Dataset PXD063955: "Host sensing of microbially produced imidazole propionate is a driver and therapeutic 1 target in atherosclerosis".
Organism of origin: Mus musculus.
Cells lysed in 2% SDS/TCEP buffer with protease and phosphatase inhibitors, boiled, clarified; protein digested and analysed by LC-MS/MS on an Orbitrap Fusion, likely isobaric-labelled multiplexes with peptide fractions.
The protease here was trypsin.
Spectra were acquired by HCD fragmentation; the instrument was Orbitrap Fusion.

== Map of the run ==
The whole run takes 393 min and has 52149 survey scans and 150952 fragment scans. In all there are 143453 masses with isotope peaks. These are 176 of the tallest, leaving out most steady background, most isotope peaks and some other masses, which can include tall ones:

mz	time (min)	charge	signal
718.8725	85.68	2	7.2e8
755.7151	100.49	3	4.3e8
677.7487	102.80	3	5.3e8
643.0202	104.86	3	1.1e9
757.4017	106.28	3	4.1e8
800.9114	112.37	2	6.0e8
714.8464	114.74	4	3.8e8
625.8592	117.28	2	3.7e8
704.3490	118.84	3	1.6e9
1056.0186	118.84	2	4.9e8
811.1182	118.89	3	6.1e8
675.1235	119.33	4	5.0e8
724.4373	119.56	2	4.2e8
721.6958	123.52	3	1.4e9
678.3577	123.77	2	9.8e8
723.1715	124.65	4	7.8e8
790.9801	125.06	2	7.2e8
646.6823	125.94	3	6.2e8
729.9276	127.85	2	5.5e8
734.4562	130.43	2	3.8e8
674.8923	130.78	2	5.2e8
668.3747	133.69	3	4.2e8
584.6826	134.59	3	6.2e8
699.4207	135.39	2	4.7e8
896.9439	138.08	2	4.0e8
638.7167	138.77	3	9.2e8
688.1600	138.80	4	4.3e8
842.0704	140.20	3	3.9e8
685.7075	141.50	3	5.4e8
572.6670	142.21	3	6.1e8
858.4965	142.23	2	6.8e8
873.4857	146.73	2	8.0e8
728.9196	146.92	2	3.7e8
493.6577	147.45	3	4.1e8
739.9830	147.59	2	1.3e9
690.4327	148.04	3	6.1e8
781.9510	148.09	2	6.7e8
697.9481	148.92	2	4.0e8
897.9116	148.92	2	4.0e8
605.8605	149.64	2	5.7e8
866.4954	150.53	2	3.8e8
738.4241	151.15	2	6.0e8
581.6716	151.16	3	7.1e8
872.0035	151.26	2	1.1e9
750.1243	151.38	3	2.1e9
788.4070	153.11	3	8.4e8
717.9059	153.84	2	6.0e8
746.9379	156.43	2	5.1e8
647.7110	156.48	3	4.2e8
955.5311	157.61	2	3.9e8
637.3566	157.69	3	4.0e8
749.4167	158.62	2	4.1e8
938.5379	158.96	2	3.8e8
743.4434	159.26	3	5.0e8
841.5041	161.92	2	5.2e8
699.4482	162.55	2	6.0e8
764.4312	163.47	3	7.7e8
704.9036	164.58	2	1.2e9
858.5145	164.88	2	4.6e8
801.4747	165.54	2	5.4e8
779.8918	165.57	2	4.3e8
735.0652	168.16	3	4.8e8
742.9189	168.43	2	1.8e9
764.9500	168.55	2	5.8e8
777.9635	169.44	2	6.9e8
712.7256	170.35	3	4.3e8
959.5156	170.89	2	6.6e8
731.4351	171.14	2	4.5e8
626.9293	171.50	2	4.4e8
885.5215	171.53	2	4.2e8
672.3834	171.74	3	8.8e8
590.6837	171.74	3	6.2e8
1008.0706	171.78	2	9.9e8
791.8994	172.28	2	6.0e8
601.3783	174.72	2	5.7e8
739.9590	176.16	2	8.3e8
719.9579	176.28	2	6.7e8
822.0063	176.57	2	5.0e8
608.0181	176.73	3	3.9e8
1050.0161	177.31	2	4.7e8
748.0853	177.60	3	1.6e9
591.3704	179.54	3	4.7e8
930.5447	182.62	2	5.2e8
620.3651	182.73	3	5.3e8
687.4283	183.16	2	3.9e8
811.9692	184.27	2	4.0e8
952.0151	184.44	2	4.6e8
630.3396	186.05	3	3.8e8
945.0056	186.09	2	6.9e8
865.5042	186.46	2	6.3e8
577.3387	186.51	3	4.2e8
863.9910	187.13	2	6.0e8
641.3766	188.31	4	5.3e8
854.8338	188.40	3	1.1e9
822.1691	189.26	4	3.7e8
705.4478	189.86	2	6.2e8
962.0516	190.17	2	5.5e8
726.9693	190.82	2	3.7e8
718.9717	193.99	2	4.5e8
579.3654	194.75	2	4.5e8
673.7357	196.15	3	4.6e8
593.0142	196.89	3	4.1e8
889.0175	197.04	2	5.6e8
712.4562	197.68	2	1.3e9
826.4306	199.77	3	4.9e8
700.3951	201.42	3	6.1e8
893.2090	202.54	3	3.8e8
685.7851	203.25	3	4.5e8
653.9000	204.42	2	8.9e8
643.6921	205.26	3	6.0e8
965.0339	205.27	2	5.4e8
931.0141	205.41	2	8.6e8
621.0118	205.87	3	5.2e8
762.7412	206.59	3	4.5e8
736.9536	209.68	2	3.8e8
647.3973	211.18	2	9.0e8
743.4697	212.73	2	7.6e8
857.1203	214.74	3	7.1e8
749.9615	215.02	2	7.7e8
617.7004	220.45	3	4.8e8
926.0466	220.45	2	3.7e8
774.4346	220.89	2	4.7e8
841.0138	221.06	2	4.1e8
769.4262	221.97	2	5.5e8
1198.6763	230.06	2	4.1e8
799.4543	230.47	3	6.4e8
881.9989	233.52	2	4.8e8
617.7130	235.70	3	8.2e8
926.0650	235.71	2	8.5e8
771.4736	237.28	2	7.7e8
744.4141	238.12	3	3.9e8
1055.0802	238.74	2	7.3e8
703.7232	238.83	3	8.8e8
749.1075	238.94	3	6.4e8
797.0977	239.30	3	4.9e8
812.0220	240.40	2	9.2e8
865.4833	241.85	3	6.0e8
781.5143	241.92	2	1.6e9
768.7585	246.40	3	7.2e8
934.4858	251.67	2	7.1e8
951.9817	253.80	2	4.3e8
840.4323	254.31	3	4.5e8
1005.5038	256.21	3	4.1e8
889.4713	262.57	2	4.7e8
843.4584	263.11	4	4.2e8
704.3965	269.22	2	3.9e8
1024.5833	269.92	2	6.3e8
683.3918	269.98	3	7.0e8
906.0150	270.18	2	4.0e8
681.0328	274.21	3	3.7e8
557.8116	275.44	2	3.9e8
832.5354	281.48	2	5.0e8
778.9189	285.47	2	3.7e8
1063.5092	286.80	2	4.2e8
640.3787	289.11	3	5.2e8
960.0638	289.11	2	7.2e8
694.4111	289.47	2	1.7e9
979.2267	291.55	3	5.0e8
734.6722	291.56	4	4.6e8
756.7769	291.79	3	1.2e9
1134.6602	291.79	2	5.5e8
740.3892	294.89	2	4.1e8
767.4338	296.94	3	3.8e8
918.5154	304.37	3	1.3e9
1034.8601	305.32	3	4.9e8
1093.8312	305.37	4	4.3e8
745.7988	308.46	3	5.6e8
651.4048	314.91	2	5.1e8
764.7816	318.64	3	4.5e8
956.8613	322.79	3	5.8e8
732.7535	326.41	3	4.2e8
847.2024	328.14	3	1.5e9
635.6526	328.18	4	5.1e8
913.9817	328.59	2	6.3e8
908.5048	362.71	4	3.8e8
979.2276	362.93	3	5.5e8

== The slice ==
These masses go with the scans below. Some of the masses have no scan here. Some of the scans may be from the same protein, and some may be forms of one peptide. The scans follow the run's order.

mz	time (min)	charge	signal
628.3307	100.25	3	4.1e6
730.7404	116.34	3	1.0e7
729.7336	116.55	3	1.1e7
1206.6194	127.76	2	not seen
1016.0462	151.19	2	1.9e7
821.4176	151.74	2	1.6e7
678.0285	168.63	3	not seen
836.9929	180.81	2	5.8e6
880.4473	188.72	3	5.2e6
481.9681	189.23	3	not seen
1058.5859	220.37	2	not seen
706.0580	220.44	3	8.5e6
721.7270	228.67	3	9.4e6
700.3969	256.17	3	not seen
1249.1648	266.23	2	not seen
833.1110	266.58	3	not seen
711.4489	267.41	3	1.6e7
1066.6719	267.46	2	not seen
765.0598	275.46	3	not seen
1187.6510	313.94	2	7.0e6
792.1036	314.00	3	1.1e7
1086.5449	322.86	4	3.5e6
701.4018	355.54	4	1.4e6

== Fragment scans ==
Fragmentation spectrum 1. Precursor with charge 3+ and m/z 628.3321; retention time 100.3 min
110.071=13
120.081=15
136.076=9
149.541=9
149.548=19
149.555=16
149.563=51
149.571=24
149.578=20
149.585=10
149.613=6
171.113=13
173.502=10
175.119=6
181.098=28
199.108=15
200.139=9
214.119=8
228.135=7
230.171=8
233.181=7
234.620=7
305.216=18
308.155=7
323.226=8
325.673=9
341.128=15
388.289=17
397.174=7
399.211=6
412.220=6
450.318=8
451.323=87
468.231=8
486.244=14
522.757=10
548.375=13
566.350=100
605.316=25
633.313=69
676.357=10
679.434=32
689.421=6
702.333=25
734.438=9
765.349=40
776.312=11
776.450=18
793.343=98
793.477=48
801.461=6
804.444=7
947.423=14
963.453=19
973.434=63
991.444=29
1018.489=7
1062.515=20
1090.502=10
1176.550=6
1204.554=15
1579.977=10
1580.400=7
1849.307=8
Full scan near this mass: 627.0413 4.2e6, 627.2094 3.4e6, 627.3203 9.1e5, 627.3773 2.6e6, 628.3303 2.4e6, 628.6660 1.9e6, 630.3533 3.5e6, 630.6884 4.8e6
Explained peaks: 451.323 [y1 +K[TMTpro]] | 566.350 [y2 +D] | 679.434 [y3 +L] | 793.477 [y4 +N] | 399.211 [b3 +RNQ] | 486.244 [b4 +S] | 633.313 [b5 +F] | 793.343 [b6 +C[Carbamidomethyl]] | 397.174 [b6++] | 991.444 [b8 +PT] | 1204.554 [b10 +VN] | 776.450 [y4-NH3] | 468.231 [b4-H2O] | 234.620 [b4-H2O++] | 308.155 [b5-H2O++] | 776.312 [b6-NH3] | 973.434 [b8-H2O] | 605.316 [a5] | 765.349 [a6] | 963.453 [a8] | 171.113 [int PT-CO] | 181.098 [int PT-H2O] | 199.108 [int PT] | 200.139 [int NL-CO] | 214.119 [int VN] | 228.135 [int NL] | 412.220 [int PTVN] | 120.081 [immonium F] | 305.216 [cleaved tag]
First choice: RNQSFC[Carbamidomethyl]PTVNLDK[TMTpro]
Probability: 99%
Alternative assignments: none in contention

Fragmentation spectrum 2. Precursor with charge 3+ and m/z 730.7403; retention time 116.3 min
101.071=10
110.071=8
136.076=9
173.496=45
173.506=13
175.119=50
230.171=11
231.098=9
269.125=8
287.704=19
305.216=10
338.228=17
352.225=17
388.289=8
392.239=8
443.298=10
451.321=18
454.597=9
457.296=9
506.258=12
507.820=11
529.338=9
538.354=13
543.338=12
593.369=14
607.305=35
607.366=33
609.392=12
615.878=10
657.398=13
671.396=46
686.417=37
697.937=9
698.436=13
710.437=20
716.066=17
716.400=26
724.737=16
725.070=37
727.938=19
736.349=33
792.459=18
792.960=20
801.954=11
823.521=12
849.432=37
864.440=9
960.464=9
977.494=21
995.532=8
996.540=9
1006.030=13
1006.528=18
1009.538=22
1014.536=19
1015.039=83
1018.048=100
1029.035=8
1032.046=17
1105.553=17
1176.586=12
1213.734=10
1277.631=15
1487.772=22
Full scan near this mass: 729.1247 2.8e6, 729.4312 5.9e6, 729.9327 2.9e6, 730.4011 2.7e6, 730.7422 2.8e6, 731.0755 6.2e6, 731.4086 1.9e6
Explained peaks: 175.119 [y1 +R] | 506.258 [y4 +TTE] | 607.305 [y5 +T] | 736.349 [y6 +E] | 849.432 [y7 +L] | 977.494 [y8 +Q] | 1105.553 [y9 +Q] | 1176.586 [y10 +A] | 1277.631 [y11 +T] | 1487.772 [y13 +PL] | 287.704 [b2++ +[TMTpro]-IR] | 352.225 [b3++ +E] | 457.296 [b5++ +PL] | 507.820 [b6++ +T] | 543.338 [b7++ +A] | 1213.734 [b8 +Q] | 607.366 [b8++] | 671.396 [b9++ +Q] | 727.938 [b10++ +L] | 792.459 [b11++ +E] | 960.464 [y8-NH3] | 686.417 [b3-NH3] | 392.239 [b4-NH3++] | 724.737 [p-H2O+++] | 725.070 [p-NH3+++] | 231.098 [int ET] | 101.071 [immonium Q] | 305.216 [cleaved tag] | 792.960 [b11++ isotope]
First choice: [TMTpro]-IREPLTAQQLETTTER
Probability: 99%
Alternative assignments: none in contention

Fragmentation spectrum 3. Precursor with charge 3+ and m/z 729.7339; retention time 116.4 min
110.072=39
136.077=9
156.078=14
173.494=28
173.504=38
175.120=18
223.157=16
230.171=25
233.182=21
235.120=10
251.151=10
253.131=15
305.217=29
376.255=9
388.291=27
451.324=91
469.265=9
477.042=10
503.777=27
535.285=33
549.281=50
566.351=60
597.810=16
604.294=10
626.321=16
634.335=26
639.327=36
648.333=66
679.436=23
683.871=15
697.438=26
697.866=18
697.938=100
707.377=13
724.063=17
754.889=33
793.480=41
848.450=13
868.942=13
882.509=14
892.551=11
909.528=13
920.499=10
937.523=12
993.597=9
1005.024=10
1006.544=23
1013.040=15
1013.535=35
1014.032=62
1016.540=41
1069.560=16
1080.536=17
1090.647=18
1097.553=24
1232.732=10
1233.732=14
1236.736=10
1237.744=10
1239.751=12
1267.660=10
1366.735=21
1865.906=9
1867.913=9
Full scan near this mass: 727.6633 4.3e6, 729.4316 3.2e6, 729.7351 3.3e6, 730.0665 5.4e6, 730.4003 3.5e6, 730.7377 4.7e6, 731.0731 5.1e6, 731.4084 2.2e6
Compared with scan 1, the neutral mass is about 304.21 Da heavier. Recurring here: that scan's y1, y2, y3 and y4. Moved by the same mass, divided by the ion's charge: scan 1's b5 to 937.523, b6 to 1097.553, b6++ to 549.281.
Explained peaks: 451.324 [y1 +K[TMTpro]] | 566.351 [y2 +D] | 679.436 [y3 +L] | 793.480 [y4 +N] | 892.551 [y5 +V] | 993.597 [y6 +T] | 1090.647 [y7 +P] | 937.523 [b5] | 469.265 [b5++] | 1097.553 [b6 +C[Carbamidomethyl]] | 549.281 [b6++] | 597.810 [b7++ +P] | 648.333 [b8++ +T] | 697.866 [b9++ +V] | 754.889 [b10++ +N] | 868.942 [b12++ +LD] | 920.499 [b5-NH3] | 1080.536 [b6-NH3] | 639.327 [b8-H2O++] | 909.528 [a5] | 1069.560 [a6] | 724.063 [p-NH3+++] | 305.217 [cleaved tag]
First choice: [TMTpro]-RNQSFC[Carbamidomethyl]PTVNLDK[TMTpro]
Probability: 99%
Alternative assignments: none in contention

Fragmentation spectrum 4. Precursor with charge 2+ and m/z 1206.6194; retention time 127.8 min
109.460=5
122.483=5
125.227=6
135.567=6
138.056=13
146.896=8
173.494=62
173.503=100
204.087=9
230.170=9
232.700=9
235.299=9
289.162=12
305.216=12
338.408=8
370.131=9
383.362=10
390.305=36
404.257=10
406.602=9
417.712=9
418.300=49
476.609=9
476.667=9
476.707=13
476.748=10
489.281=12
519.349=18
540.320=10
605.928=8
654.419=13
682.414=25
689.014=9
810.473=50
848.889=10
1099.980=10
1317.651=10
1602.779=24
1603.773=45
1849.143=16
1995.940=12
Explained peaks: 289.162 [y3 +GGR] | 489.281 [y5 +TV] | 1317.651 [y13] | 1602.779 [y16 +PST] | 418.300 [b1 +[TMTpro]-I] | 519.349 [b2 +T] | 682.414 [b3 +Y] | 810.473 [b4 +Q] | 390.305 [a1] | 654.419 [a3] | 305.216 [cleaved tag] | 1603.773 [y16 isotope]
First choice: [TMTpro]-ITYQPSTGEGNEQTITVGGR
Probability: 90%
Alternative assignments: none in contention

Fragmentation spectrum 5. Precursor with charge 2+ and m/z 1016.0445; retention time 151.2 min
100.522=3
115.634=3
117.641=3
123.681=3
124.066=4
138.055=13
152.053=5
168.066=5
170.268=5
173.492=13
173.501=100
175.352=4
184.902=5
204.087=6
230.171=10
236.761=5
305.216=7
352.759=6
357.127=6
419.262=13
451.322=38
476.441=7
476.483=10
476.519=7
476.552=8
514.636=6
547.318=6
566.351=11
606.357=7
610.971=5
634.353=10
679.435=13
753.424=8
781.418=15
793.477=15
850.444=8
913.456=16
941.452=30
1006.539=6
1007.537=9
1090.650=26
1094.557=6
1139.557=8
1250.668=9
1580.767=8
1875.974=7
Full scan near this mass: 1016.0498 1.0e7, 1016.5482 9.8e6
Compared with scan 1, the neutral mass is about 148.10 Da heavier. The peaks in common include scan 1's y1, y2, y3 and y4. Moved by the same mass: that scan's b3 to 547.318 (b2 here), b4 to 634.353 (b3 here), b5 to 781.418 (b4 here), b6 to 941.452 (b5 here), b8 to 1139.557 (b7 here).
Explained peaks: 451.322 [y1 +K[TMTpro]] | 566.351 [y2 +D] | 679.435 [y3 +L] | 793.477 [y4 +N] | 1090.650 [y7 +PTV] | 1250.668 [y8 +C[Carbamidomethyl]] | 419.262 [b1 +[TMTpro]-N] | 547.318 [b2 +Q] | 634.353 [b3 +S] | 781.418 [b4 +F] | 941.452 [b5 +C[Carbamidomethyl]] | 1139.557 [b7 +PT] | 1580.767 [b11] | 606.357 [a3] | 753.424 [a4] | 913.456 [a5] | 1007.537 [p-NH3++] | 305.216 [cleaved tag]
First choice: [TMTpro]-NQSFC[Carbamidomethyl]PTVNLDK[TMTpro]
Probability: 99%
Alternative assignments: none in contention

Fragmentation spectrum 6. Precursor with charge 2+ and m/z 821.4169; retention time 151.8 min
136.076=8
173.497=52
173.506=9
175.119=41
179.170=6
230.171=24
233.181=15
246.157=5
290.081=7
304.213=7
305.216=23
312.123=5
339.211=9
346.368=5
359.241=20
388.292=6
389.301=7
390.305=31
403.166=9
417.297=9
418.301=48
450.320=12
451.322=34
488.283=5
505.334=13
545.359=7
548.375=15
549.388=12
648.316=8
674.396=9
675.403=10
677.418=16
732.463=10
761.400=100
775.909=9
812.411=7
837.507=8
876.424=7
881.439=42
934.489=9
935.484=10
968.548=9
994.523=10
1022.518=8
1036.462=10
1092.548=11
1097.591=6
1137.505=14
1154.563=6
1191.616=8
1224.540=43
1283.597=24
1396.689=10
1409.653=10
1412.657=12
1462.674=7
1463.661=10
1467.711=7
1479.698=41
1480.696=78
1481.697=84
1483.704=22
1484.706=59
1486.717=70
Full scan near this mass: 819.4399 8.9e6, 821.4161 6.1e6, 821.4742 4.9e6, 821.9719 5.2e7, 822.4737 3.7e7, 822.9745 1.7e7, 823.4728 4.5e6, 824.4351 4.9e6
Explained peaks: 175.119 [y1 +R] | 246.157 [y2 +A] | 359.241 [y3 +I] | 488.283 [y4 +E] | 648.316 [y5 +C[Carbamidomethyl]] | 761.400 [y6 +L] | 876.424 [y7 +D] | 1036.462 [y8 +C[Carbamidomethyl]] | 1137.505 [y9 +T] | 1224.540 [y10 +S] | 418.301 [b1 +[TMTpro]-L] | 505.334 [b2 +S] | 881.439 [b5 +TC[Carbamidomethyl]D] | 994.523 [b6 +L] | 1154.563 [b7 +C[Carbamidomethyl]] | 1283.597 [b8 +E] | 1396.689 [b9 +I] | 1467.711 [b10 +A] | 390.305 [a1] | 812.411 [p-H2O++] | 403.166 [int LC[Carbamidomethyl]E] | 305.216 [cleaved tag]
First choice: [TMTpro]-LSTC[Carbamidomethyl]DLC[Carbamidomethyl]EIAR
Probability: 99%
Alternative assignments: none in contention
Looks chimeric with: [TMTpro]-LQEMESAVK[TMTpro] (2+), giving 451.322 [y1] | 675.403 [b3] | 837.507 [y5] | 935.484 [b5] | 968.548 [y6] | 1022.518 [b6] | 1097.591 [y7]

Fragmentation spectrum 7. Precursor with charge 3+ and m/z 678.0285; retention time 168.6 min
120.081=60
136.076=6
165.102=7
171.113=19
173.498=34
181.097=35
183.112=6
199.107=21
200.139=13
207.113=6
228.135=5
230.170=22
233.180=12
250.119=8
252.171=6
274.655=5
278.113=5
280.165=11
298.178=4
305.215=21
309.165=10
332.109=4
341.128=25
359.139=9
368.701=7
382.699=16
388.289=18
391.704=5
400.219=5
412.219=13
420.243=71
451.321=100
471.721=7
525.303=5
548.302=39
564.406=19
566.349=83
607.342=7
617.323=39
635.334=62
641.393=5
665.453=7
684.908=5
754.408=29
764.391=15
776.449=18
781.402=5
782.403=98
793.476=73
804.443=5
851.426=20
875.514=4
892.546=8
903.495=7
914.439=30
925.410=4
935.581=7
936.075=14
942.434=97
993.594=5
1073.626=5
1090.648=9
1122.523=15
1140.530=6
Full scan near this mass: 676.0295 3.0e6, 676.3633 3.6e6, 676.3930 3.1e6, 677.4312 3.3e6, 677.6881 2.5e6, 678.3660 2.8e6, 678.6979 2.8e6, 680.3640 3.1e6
Compared with scan 5, this peptide measures about 0.99 Da heavier. Recurring here: scan 5's y1, y2, y4 and y7. Moved by the same mass: that scan's b1 to 420.243, b2 to 548.302, b3 to 635.334, b4 to 782.403, b5 to 942.434.
Explained peaks: 451.321 [y1 +K[TMTpro]] | 566.349 [y2 +D] | 793.476 [y4 +NL] | 892.546 [y5 +V] | 993.594 [y6 +T] | 1090.648 [y7 +P] | 420.243 [b1 +[TMTpro]-N[Deamidated]] | 548.302 [b2 +Q] | 635.334 [b3 +S] | 782.403 [b4 +F] | 942.434 [b5 +C[Carbamidomethyl]] | 1140.530 [b7 +PT] | 776.449 [y4-NH3] | 875.514 [y5-NH3] | 1073.626 [y7-NH3] | 617.323 [b3-H2O] | 764.391 [b4-H2O] | 925.410 [b5-NH3] | 1122.523 [b7-H2O] | 607.342 [a3] | 754.408 [a4] | 914.439 [a5] | 171.113 [int PT-CO] | 181.097 [int PT-H2O] | 199.107 [int PT] | 200.139 [int NL-CO] | 228.135 [int NL] | 280.165 [int PTV-H2O] | 298.178 [int PTV] | 341.128 [int C[Carbamidomethyl]PT-H2O] | 359.139 [int C[Carbamidomethyl]PT] | 412.219 [int PTVN] | 525.303 [int PTVNL] | 120.081 [immonium F] | 305.215 [cleaved tag]
First choice: [TMTpro]-N[Deamidated]QSFC[Carbamidomethyl]PTVNLDK[TMTpro]
Probability: 98%
Alternative assignments: none in contention

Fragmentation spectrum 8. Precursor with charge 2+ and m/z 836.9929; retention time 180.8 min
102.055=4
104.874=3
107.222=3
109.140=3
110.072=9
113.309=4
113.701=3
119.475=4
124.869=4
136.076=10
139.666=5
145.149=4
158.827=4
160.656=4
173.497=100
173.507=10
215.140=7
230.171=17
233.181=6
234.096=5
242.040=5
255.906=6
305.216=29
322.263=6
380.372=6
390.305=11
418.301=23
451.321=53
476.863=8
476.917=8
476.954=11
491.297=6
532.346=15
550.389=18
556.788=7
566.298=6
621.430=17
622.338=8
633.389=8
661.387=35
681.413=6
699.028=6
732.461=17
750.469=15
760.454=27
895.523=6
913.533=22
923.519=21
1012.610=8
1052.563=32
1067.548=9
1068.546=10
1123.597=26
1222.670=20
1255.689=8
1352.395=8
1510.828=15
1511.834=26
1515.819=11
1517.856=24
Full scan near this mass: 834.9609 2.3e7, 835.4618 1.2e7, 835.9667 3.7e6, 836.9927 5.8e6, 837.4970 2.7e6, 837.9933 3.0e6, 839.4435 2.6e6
Explained peaks: 451.321 [y1 +K[TMTpro]] | 550.389 [y2 +V] | 621.430 [y3 +A] | 750.469 [y4 +E] | 913.533 [y5 +Y] | 1012.610 [y6 +V] | 1255.689 [y8 +NE] | 418.301 [b1 +[TMTpro]-L] | 532.346 [b2 +N] | 661.387 [b3 +E] | 760.454 [b4 +V] | 923.519 [b5 +Y] | 1052.563 [b6 +E] | 1123.597 [b7 +A] | 1222.670 [b8 +V] | 732.461 [y4-H2O] | 895.523 [y5-H2O] | 390.305 [a1] | 633.389 [a3] | 102.055 [immonium E] | 136.076 [immonium Y] | 305.216 [cleaved tag]
First choice: [TMTpro]-LNEVYEAVK[TMTpro]
Probability: 99%
Alternative assignments: none in contention

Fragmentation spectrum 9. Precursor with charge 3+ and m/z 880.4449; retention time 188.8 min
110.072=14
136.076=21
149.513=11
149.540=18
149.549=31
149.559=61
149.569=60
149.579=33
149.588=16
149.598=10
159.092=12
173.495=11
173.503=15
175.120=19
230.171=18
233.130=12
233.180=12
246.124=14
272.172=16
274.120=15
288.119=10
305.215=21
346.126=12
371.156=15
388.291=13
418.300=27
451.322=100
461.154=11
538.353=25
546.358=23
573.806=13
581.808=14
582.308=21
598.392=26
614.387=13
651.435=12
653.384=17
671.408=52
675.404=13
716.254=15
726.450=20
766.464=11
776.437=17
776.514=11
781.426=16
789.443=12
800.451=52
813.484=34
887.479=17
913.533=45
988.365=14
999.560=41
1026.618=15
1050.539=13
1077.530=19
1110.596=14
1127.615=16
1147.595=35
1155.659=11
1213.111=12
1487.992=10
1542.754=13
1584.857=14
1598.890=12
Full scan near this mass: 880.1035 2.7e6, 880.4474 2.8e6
Explained peaks: 451.322 [y1 +K[TMTpro]] | 653.384 [y3 +SD] | 800.451 [y4 +F] | 887.479 [y5 +S] | 1050.539 [y6 +Y] | 1147.595 [y7 +P] | 418.300 [b1 +[TMTpro]-L] | 546.358 [b2 +Q] | 675.404 [b3 +E] | 789.443 [b4 +N] | 1077.530 [b7 +C[Carbamidomethyl]GA] | 136.076 [immonium Y] | 305.215 [cleaved tag]
First choice: [TMTpro]-LQENC[Carbamidomethyl]GANTSLPYSFSDK[TMTpro]
Probability: 99%
Alternative assignments: none in contention

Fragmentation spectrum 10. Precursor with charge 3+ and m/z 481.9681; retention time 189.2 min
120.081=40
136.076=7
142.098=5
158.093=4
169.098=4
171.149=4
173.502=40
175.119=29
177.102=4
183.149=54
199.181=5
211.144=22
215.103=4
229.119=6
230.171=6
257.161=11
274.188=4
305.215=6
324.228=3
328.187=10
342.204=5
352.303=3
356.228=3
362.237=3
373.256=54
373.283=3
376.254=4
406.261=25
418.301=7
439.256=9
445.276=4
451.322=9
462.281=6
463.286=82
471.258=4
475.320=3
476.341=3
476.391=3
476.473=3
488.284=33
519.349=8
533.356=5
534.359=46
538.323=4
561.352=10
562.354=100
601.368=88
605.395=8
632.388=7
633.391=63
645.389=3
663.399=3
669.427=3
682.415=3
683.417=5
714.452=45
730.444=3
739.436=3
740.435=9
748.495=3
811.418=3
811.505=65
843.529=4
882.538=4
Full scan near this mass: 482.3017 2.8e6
Explained peaks: 175.119 [y1 +R] | 274.188 [y2 +V] | 373.256 [y3 +V] | 488.284 [y4 +D] | 601.368 [y5 +I] | 714.452 [y6 +I] | 811.505 [y7 +P] | 882.538 [y8 +A] | 406.261 [b1 +[TMTpro]-T] | 463.286 [b2 +G] | 562.354 [b3 +V] | 633.391 [b4 +A] | 730.444 [b5 +P] | 843.529 [b6 +I] | 158.093 [y1-NH3] | 257.161 [y2-NH3] | 356.228 [y3-NH3] | 471.258 [y4-NH3] | 445.276 [b2-H2O] | 534.359 [a3] | 605.395 [a4] | 169.098 [int AP] | 183.149 [int PI-CO] | 211.144 [int PI] | 215.103 [int DV] | 229.119 [int ID] | 324.228 [int PII] | 328.187 [int IDV] | 342.204 [int IID] | 439.256 [int PIID] | 538.323 [int PIIDV] | 305.215 [cleaved tag]
First choice: [TMTpro]-TGVAPIIDVVR
Probability: 99%
Alternative assignments: none in contention

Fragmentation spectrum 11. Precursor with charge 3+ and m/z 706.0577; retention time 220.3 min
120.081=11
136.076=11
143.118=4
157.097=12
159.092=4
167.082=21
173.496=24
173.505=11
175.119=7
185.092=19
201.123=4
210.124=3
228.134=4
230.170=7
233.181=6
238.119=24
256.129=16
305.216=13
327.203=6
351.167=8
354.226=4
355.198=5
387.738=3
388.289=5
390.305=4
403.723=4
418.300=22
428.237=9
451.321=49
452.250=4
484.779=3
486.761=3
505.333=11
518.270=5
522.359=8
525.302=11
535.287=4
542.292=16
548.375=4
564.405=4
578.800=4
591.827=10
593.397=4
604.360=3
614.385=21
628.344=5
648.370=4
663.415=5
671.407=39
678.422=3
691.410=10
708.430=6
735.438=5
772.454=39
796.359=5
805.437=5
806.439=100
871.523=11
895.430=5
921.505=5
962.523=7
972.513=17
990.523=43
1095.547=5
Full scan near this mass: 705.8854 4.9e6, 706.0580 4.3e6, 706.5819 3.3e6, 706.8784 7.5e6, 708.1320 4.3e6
Explained peaks: 451.321 [y1 +K[TMTpro]] | 614.385 [y2 +Y] | 671.407 [y3 +G] | 772.454 [y4 +T] | 871.523 [y5 +V] | 418.300 [b1 +[TMTpro]-L] | 505.333 [b2 +S] | 691.410 [b3 +W] | 806.439 [b4 +D] | 990.523 [b6 +PS] | 972.513 [b6-H2O] | 390.305 [a1] | 663.415 [a3] | 962.523 [a6] | 157.097 [int PS-CO] | 167.082 [int PS-H2O] | 185.092 [int PS] | 201.123 [int VT] | 238.119 [int PSA-H2O] | 256.129 [int PSA] | 355.198 [int PSAV] | 136.076 [immonium Y] | 159.092 [immonium W] | 305.216 [cleaved tag]
First choice: [TMTpro]-LSWDPSPSAVTGYK[TMTpro]
Probability: 99%
Alternative assignments: none in contention

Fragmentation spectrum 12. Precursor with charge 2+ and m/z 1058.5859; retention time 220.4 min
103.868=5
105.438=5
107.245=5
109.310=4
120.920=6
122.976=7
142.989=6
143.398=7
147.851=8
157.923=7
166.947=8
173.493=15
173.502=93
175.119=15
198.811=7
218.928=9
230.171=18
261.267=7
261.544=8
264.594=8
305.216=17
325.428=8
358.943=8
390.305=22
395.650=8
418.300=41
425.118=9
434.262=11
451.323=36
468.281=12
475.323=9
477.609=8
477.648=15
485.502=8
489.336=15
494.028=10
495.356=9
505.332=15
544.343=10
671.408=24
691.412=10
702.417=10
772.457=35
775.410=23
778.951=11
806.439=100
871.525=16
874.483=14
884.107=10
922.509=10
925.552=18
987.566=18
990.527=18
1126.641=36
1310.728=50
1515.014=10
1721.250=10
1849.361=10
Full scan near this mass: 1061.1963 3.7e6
The same neutral mass as scan 11, at another charge and at about the same time. Shared peaks include scan 11's b2, b3, b4, b6, y1, y3, y4 and y5.
Explained peaks: 451.323 [y1 +K[TMTpro]] | 671.408 [y3 +GY] | 772.457 [y4 +T] | 871.525 [y5 +V] | 1126.641 [y8 +PSA] | 1310.728 [y10 +PS] | 418.300 [b1 +[TMTpro]-L] | 505.332 [b2 +S] | 691.412 [b3 +W] | 806.439 [b4 +D] | 990.527 [b6 +PS] | 390.305 [a1] | 305.216 [cleaved tag]
First choice: [TMTpro]-LSWDPSPSAVTGYK[TMTpro]
Probability: 99%
Alternative assignments: none in contention

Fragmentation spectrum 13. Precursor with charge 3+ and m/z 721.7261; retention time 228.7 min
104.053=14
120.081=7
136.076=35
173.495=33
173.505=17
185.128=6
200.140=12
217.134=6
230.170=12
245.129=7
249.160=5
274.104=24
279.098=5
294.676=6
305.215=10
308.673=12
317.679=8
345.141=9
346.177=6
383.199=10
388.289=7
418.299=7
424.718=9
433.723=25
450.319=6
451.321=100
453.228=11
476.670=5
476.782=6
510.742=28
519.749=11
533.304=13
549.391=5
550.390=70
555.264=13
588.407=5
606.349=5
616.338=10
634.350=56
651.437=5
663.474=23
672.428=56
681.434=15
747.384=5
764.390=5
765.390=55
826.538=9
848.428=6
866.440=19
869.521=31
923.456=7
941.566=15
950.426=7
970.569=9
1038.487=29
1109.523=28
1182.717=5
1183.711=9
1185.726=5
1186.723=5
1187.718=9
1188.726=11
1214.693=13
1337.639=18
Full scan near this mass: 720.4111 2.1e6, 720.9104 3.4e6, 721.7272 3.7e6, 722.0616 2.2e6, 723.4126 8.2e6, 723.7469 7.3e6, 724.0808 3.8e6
Explained peaks: 451.321 [y1 +K[TMTpro]] | 550.390 [y2 +V] | 663.474 [y3 +L] | 826.538 [y4 +Y] | 941.566 [y5 +D] | 533.304 [b3 +[TMTpro]-GGN] | 634.350 [b4 +T] | 765.390 [b5 +M] | 866.440 [b6 +T] | 923.456 [b7 +G] | 1038.487 [b8 +D] | 1109.523 [b9 +A] | 1337.639 [b11 +ID] | 616.338 [b4-H2O] | 747.384 [b5-H2O] | 848.428 [b6-H2O] | 185.128 [int AI] | 274.104 [int TGD] | 279.098 [int DY] | 345.141 [int TGDA] | 104.053 [immonium M] | 136.076 [immonium Y] | 305.215 [cleaved tag]
First choice: [TMTpro]-GGNTMTGDAIDYLVK[TMTpro]
Probability: 99%
Alternative assignments: none in contention

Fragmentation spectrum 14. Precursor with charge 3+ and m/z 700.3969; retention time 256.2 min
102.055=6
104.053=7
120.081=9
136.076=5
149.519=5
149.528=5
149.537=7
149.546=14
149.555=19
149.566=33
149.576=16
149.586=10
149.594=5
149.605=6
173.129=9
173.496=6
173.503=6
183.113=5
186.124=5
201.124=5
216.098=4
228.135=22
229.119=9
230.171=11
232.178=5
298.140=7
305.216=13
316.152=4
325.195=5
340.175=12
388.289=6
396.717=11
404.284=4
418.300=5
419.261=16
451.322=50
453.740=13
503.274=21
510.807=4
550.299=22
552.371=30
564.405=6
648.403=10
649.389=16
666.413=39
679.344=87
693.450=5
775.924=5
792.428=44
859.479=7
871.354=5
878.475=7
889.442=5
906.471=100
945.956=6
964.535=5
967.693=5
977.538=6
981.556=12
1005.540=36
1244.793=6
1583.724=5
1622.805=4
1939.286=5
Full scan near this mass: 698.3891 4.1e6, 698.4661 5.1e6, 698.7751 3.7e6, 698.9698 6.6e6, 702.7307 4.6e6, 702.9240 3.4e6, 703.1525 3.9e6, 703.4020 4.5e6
Explained peaks: 451.322 [y1 +K[TMTpro]] | 552.371 [y2 +T] | 666.413 [y3 +N] | 981.556 [y6 +DSL] | 419.261 [b1 +[TMTpro]-N] | 550.299 [b2 +M] | 679.344 [b3 +E] | 792.428 [b4 +L] | 906.471 [b5 +N] | 1005.540 [b6 +V] | 648.403 [y3-H2O] | 649.389 [y3-NH3] | 325.195 [y3-NH3++] | 964.535 [y6-NH3] | 889.442 [b5-NH3] | 878.475 [a5] | 173.129 [int SL-CO] | 183.113 [int SL-H2O] | 201.124 [int SL] | 216.098 [int NT] | 228.135 [int LN] | 229.119 [int LD] | 298.140 [int LDS-H2O] | 316.152 [int LDS] | 102.055 [immonium E] | 104.053 [immonium M] | 305.216 [cleaved tag]
First choice: [TMTpro]-NMELNVLDSLNTK[TMTpro]
Probability: 99%
Alternative assignments: none in contention

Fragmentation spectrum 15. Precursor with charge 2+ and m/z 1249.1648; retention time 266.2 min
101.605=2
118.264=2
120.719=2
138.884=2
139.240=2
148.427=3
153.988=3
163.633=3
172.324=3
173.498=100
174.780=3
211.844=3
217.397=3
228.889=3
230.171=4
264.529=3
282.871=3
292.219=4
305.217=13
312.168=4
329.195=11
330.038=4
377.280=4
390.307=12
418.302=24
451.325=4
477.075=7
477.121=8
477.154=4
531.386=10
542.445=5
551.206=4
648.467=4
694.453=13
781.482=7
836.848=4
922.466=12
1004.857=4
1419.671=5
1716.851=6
Explained peaks: 329.195 [y3 +PGR] | 922.466 [y8] | 1419.671 [y13] | 1716.851 [y16 +PTV] | 418.302 [b1 +[TMTpro]-I] | 531.386 [b2 +I] | 694.453 [b3 +Y] | 781.482 [b4 +S] | 312.168 [y3-NH3] | 390.307 [a1] | 305.217 [cleaved tag]
First choice: [TMTpro]-IIYSPTVGDPIDEYTTVPGR
Probability: 90%
Alternative assignments: none in contention

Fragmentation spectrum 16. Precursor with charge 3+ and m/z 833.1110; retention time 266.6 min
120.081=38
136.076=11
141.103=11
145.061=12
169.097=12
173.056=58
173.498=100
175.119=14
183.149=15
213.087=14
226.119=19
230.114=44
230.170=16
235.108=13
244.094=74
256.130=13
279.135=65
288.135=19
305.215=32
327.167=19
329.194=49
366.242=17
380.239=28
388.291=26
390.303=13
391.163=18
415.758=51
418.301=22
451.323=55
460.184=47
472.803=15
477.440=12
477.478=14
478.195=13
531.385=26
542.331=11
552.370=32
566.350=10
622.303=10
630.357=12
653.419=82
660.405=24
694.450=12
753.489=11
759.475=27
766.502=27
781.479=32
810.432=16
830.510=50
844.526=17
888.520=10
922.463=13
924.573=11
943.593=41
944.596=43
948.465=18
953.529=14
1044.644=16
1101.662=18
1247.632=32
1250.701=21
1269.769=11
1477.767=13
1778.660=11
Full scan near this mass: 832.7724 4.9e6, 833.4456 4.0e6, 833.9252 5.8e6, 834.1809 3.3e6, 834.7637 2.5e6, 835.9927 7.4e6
The same neutral mass as scan 15, in a different charge state and at about the same time. Recurring here: that scan's b1, b2, b3, b4, y3 and y8.
Explained peaks: 175.119 [y1 +R] | 329.194 [y3 +PG] | 630.357 [y6 +TTV] | 922.463 [y8 +EY] | 1247.632 [y11 +PID] | 418.301 [b1 +[TMTpro]-I] | 531.385 [b2 +I] | 694.450 [b3 +Y] | 781.479 [b4 +S] | 1250.701 [b9] | 390.303 [a1] | 753.489 [a4] | 136.076 [immonium Y] | 305.215 [cleaved tag]
First choice: [TMTpro]-IIYSPTVGDPIDEYTTVPGR
Probability: 90%
Alternative assignments: none in contention

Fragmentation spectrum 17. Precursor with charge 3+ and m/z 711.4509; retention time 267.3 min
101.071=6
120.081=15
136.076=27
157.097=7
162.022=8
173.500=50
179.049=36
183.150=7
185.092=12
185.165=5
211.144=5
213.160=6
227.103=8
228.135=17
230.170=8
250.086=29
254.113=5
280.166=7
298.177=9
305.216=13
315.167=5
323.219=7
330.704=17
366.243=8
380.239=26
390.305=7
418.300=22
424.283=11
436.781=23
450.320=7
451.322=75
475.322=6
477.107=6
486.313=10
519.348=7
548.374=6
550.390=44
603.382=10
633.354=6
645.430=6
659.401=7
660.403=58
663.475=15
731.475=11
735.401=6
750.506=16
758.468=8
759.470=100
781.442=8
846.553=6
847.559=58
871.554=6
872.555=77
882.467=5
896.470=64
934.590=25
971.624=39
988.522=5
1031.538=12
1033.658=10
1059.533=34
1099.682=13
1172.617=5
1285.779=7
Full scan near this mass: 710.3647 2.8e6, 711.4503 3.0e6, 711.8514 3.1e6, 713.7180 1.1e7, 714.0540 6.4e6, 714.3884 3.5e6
Explained peaks: 451.322 [y1 +K[TMTpro]] | 550.390 [y2 +V] | 663.475 [y3 +L] | 750.506 [y4 +S] | 847.559 [y5 +P] | 424.283 [y5++] | 934.590 [y6 +S] | 1033.658 [y7 +V] | 418.300 [b1 +[TMTpro]-L] | 475.322 [b2 +G] | 603.382 [b3 +Q] | 660.403 [b4 +G] | 759.470 [b5 +V] | 872.555 [b6 +L] | 971.624 [b7 +V] | 1099.682 [b8 +Q] | 1285.779 [b10 +VS] | 390.305 [a1] | 731.475 [a5] | 157.097 [int GV] | 185.092 [int SP] | 185.165 [int VL-CO] | 213.160 [int VL] | 228.135 [int VQ] | 280.166 [int PSL-H2O] | 298.177 [int PSL] | 315.167 [int QVS] | 101.071 [immonium Q] | 305.216 [cleaved tag]
First choice: [TMTpro]-LGQGVLVQVSPSLVK[TMTpro]
Probability: 99%
Alternative assignments: none in contention

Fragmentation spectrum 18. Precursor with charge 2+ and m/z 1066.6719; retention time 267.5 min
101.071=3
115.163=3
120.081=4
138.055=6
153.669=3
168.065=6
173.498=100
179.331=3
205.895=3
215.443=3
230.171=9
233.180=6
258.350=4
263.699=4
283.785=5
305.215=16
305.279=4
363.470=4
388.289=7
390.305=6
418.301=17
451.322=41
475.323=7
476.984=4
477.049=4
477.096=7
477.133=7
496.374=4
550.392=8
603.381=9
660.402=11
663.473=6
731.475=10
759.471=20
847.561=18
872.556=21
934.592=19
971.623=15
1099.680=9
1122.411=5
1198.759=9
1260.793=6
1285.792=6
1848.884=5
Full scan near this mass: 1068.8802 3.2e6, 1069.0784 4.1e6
The same neutral mass as scan 17, in a different charge state and at about the same time. Recurring here: that scan's b7, b8, b10, y1, y2, y3, y5 and y6.
Explained peaks: 451.322 [y1 +K[TMTpro]] | 550.392 [y2 +V] | 663.473 [y3 +L] | 847.561 [y5 +PS] | 934.592 [y6 +S] | 1260.793 [y9 +VQV] | 418.301 [b1 +[TMTpro]-L] | 475.323 [b2 +G] | 603.381 [b3 +Q] | 660.402 [b4 +G] | 759.471 [b5 +V] | 872.556 [b6 +L] | 971.623 [b7 +V] | 1099.680 [b8 +Q] | 1198.759 [b9 +V] | 1285.792 [b10 +S] | 390.305 [a1] | 731.475 [a5] | 101.071 [immonium Q] | 305.215 [cleaved tag]
First choice: [TMTpro]-LGQGVLVQVSPSLVK[TMTpro]
Probability: 99%
Alternative assignments: none in contention

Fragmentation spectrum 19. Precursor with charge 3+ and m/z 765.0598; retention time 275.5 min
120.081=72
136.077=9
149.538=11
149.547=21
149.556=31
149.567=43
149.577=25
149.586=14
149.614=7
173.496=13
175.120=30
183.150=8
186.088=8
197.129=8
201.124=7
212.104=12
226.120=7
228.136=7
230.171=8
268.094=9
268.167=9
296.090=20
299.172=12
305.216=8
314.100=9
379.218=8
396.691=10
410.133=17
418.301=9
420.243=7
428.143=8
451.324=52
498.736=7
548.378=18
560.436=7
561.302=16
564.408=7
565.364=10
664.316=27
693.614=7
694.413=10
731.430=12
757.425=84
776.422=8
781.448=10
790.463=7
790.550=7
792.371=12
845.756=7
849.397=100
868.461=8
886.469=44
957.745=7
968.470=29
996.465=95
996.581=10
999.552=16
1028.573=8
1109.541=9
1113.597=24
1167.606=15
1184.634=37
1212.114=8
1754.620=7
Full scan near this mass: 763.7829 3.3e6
Explained peaks: 175.120 [y1 +R] | 561.302 [y5] | 757.425 [y7 +PV] | 379.218 [y7++] | 886.469 [y8 +E] | 999.552 [y9 +L] | 1113.597 [y10 +N] | 1184.634 [y11 +A] | 420.243 [b1 +[TMTpro]-D] | 664.316 [b3 +ED] | 792.371 [b5 +AG] | 849.397 [b6 +G] | 996.465 [b7 +F] | 1109.541 [b8 +I] | 868.461 [y8-H2O] | 1167.606 [y11-NH3] | 968.470 [a7] | 186.088 [int AN] | 197.129 [int PV] | 201.124 [int LS] | 228.136 [int NL] | 268.167 [int PVA] | 299.172 [int IAN] | 120.081 [immonium F] | 305.216 [cleaved tag]
First choice: [TMTpro]-DEDAGGFIANLEPVALSDR
Probability: 99%
Alternative assignments: none in contention

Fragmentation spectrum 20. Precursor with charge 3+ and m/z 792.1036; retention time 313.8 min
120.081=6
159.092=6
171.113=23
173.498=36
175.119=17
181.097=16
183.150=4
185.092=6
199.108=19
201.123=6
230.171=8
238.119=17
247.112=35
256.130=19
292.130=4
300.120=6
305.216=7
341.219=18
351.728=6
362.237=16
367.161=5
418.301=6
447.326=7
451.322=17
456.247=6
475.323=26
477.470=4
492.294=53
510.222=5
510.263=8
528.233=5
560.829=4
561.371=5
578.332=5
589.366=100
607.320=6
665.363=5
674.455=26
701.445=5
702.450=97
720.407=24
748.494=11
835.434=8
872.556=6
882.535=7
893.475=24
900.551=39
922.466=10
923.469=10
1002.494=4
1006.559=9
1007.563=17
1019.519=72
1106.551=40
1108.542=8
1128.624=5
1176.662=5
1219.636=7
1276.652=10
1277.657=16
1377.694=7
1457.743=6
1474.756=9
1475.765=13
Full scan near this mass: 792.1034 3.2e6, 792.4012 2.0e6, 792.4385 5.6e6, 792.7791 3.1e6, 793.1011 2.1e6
Explained peaks: 175.119 [y1 +R] | 492.294 [y4 +AFV] | 607.320 [y5 +D] | 720.407 [y6 +L] | 835.434 [y7 +D] | 922.466 [y8 +S] | 1019.519 [y9 +P] | 510.263 [y9++] | 1106.551 [y10 +S] | 1219.636 [y11 +L] | 1276.652 [y12 +G] | 1377.694 [y13 +T] | 1474.756 [y14 +P] | 893.475 [y17++ +LPT] | 362.237 [b1 +[TMTpro]-G] | 475.323 [b2 +I] | 589.366 [b3 +N] | 702.450 [b4 +L] | 900.551 [b6 +PT] | 1002.494 [y9-NH3] | 1457.743 [y14-NH3] | 882.535 [b6-H2O] | 447.326 [a2] | 561.371 [a3] | 674.455 [a4] | 872.556 [a6] | 171.113 [int GL] | 181.097 [int PT-H2O] | 185.092 [int SP] | 199.108 [int PT] | 201.123 [int LS] | 238.119 [int PTG-H2O] | 256.130 [int PTG] | 300.120 [int PSD] | 341.219 [int INL] | 456.247 [int PTGLS] | 528.233 [int PSDLD] | 120.081 [immonium F] | 305.216 [cleaved tag] | 923.469 [y8 isotope] | 1475.765 [y14 isotope]
First choice: [TMTpro]-GINLPTPTGLSPSDLDAFVR
Probability: 99%
Alternative assignments: none in contention

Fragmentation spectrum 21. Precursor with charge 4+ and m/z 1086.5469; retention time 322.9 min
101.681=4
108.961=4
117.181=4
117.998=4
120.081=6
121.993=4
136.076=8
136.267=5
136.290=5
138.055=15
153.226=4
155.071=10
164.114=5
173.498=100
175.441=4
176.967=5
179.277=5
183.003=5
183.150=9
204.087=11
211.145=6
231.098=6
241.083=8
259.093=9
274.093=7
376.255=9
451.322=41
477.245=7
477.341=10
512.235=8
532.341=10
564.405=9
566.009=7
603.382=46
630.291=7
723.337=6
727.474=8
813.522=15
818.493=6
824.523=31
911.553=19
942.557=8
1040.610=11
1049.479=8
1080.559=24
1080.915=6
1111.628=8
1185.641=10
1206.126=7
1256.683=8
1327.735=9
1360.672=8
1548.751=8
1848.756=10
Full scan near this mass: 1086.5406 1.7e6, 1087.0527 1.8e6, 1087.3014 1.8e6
Explained peaks: 451.322 [y1 +K[TMTpro]] | 564.405 [y2 +I] | 727.474 [y3 +Y] | 824.523 [y4 +P] | 911.553 [y5 +S] | 1040.610 [y6 +E] | 1111.628 [y7 +A] | 1080.559 [y16++] | 532.341 [b2 +[TMTpro]-QV] | 603.382 [b3 +A] | 813.522 [b5 +PL] | 942.557 [b6 +E] | 1185.641 [b9 +N[Deamidated]GA] | 1256.683 [b10 +A] | 1327.735 [b11 +A] | 183.150 [int PL-CO] | 211.145 [int PL] | 231.098 [int EE-CO] | 241.083 [int EE-H2O] | 259.093 [int EE] | 512.235 [int PLEN[Deamidated]G] | 136.076 [immonium Y]
First choice: [TMTpro]-QVAPLEN[Deamidated]GAAAEEEEEPIPPMSSYC[Carbamidomethyl]LLAESPYIK[TMTpro] isolated at M+1
Probability: 90%
Alternative assignments: none in contention

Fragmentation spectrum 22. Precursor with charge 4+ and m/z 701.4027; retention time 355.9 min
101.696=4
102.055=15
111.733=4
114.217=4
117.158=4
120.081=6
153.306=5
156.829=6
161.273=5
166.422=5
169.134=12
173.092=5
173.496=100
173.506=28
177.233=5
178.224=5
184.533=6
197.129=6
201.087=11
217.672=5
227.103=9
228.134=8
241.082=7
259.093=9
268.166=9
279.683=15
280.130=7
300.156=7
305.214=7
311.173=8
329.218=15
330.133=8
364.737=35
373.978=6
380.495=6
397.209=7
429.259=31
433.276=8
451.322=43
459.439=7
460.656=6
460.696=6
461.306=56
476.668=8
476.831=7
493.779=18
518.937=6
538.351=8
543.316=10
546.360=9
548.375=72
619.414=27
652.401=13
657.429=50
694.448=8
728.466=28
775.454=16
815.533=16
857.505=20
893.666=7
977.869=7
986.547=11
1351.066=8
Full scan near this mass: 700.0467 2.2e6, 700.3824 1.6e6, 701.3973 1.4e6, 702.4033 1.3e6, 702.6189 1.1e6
Explained peaks: 451.322 [y1 +K[TMTpro]] | 548.375 [y2 +P] | 619.414 [y3 +A] | 815.533 [y5 +PV] | 461.306 [b2 +[TMTpro]-GV] | 657.429 [b4 +PV] | 728.466 [b5 +A] | 857.505 [b6 +E] | 986.547 [b7 +E] | 268.166 [int PVA] | 300.156 [int VAE] | 311.173 [int NPV] | 330.133 [int AEE] | 397.209 [int PVAE] | 102.055 [immonium E] | 120.081 [immonium F] | 305.214 [cleaved tag]
First choice: [TMTpro]-GVPVAEEVSALFAGELNPVAPK[TMTpro]
Probability: 90%
Alternative assignments: none in contention

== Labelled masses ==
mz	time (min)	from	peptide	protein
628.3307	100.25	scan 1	RNQSFC[Carbamidomethyl]PTVNLDK[TMTpro]	Rpl27a
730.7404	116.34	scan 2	[TMTpro]-IREPLTAQQLETTTER	Cc2d1a
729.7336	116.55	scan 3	[TMTpro]-RNQSFC[Carbamidomethyl]PTVNLDK[TMTpro]	Rpl27a
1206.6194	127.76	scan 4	[TMTpro]-ITYQPSTGEGNEQTITVGGR	Col12a1
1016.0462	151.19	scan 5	[TMTpro]-NQSFC[Carbamidomethyl]PTVNLDK[TMTpro]	Rpl27a
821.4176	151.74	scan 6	[TMTpro]-LSTC[Carbamidomethyl]DLC[Carbamidomethyl]EIAR	Ampd3
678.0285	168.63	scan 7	[TMTpro]-N[Deamidated]QSFC[Carbamidomethyl]PTVNLDK[TMTpro]	Rpl27a
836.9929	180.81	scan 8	[TMTpro]-LNEVYEAVK[TMTpro]	Pbrm1
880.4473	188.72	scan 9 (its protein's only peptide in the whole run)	[TMTpro]-LQENC[Carbamidomethyl]GANTSLPYSFSDK[TMTpro]	Gen1 (rests on one peptide)
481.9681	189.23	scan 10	[TMTpro]-TGVAPIIDVVR	Rpl27a
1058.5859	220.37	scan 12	[TMTpro]-LSWDPSPSAVTGYK[TMTpro]	Col12a1
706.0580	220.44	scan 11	[TMTpro]-LSWDPSPSAVTGYK[TMTpro]	Col12a1
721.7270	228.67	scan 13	[TMTpro]-GGNTMTGDAIDYLVK[TMTpro]	Col12a1
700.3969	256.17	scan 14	[TMTpro]-NMELNVLDSLNTK[TMTpro]	Ap3d1
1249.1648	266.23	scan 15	[TMTpro]-IIYSPTVGDPIDEYTTVPGR	Col12a1
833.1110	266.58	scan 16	[TMTpro]-IIYSPTVGDPIDEYTTVPGR	Col12a1
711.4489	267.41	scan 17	[TMTpro]-LGQGVLVQVSPSLVK[TMTpro]	Exosc2
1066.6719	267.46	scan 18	[TMTpro]-LGQGVLVQVSPSLVK[TMTpro]	Exosc2
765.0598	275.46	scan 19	[TMTpro]-DEDAGGFIANLEPVALSDR	Exosc2
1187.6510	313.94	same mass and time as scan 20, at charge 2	[TMTpro]-GINLPTPTGLSPSDLDAFVR	Cc2d1a
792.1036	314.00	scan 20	[TMTpro]-GINLPTPTGLSPSDLDAFVR	Cc2d1a
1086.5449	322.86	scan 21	[TMTpro]-QVAPLEN[Deamidated]GAAAEEEEEPIPPMSSYC[Carbamidomethyl]LLAESPYIK[TMTpro] isolated at M+1	Ap3d1
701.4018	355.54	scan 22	[TMTpro]-GVPVAEEVSALFAGELNPVAPK[TMTpro]	Ap3d1

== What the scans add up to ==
- Scans 1, 3, 5, 7 and 10: 3 peptides of Large ribosomal subunit protein uL15 (Rpl27a, P14115). These scans cover residues 65-77 and 95-105 of its 148 residues.
- Scans 2 and 20: 2 peptides of Coiled-coil and C2 domain-containing protein 1A (Cc2d1a, Q8K1A6). These scans cover residues 657-676 and 783-798 of its 943 residues.
- Scans 4, 11, 12, 13, 15 and 16: 4 peptides of Collagen alpha-1(XII) chain (Col12a1, Q60847). These scans cover residues 214-228, 352-365, 1787-1806 and 2059-2078 of its 3120 residues.
- Scans 14, 21 and 22: 3 peptides of AP-3 complex subunit delta-1 (Ap3d1, O54774). These scans cover residues 589-610, 945-978 and 1009-1021 of its 1199 residues.
- Scans 17, 18 and 19: 2 peptides of Exosome complex component RRP4 (Exosc2, Q8VBV3). These scans cover residues 166-180 and 213-231 of its 293 residues.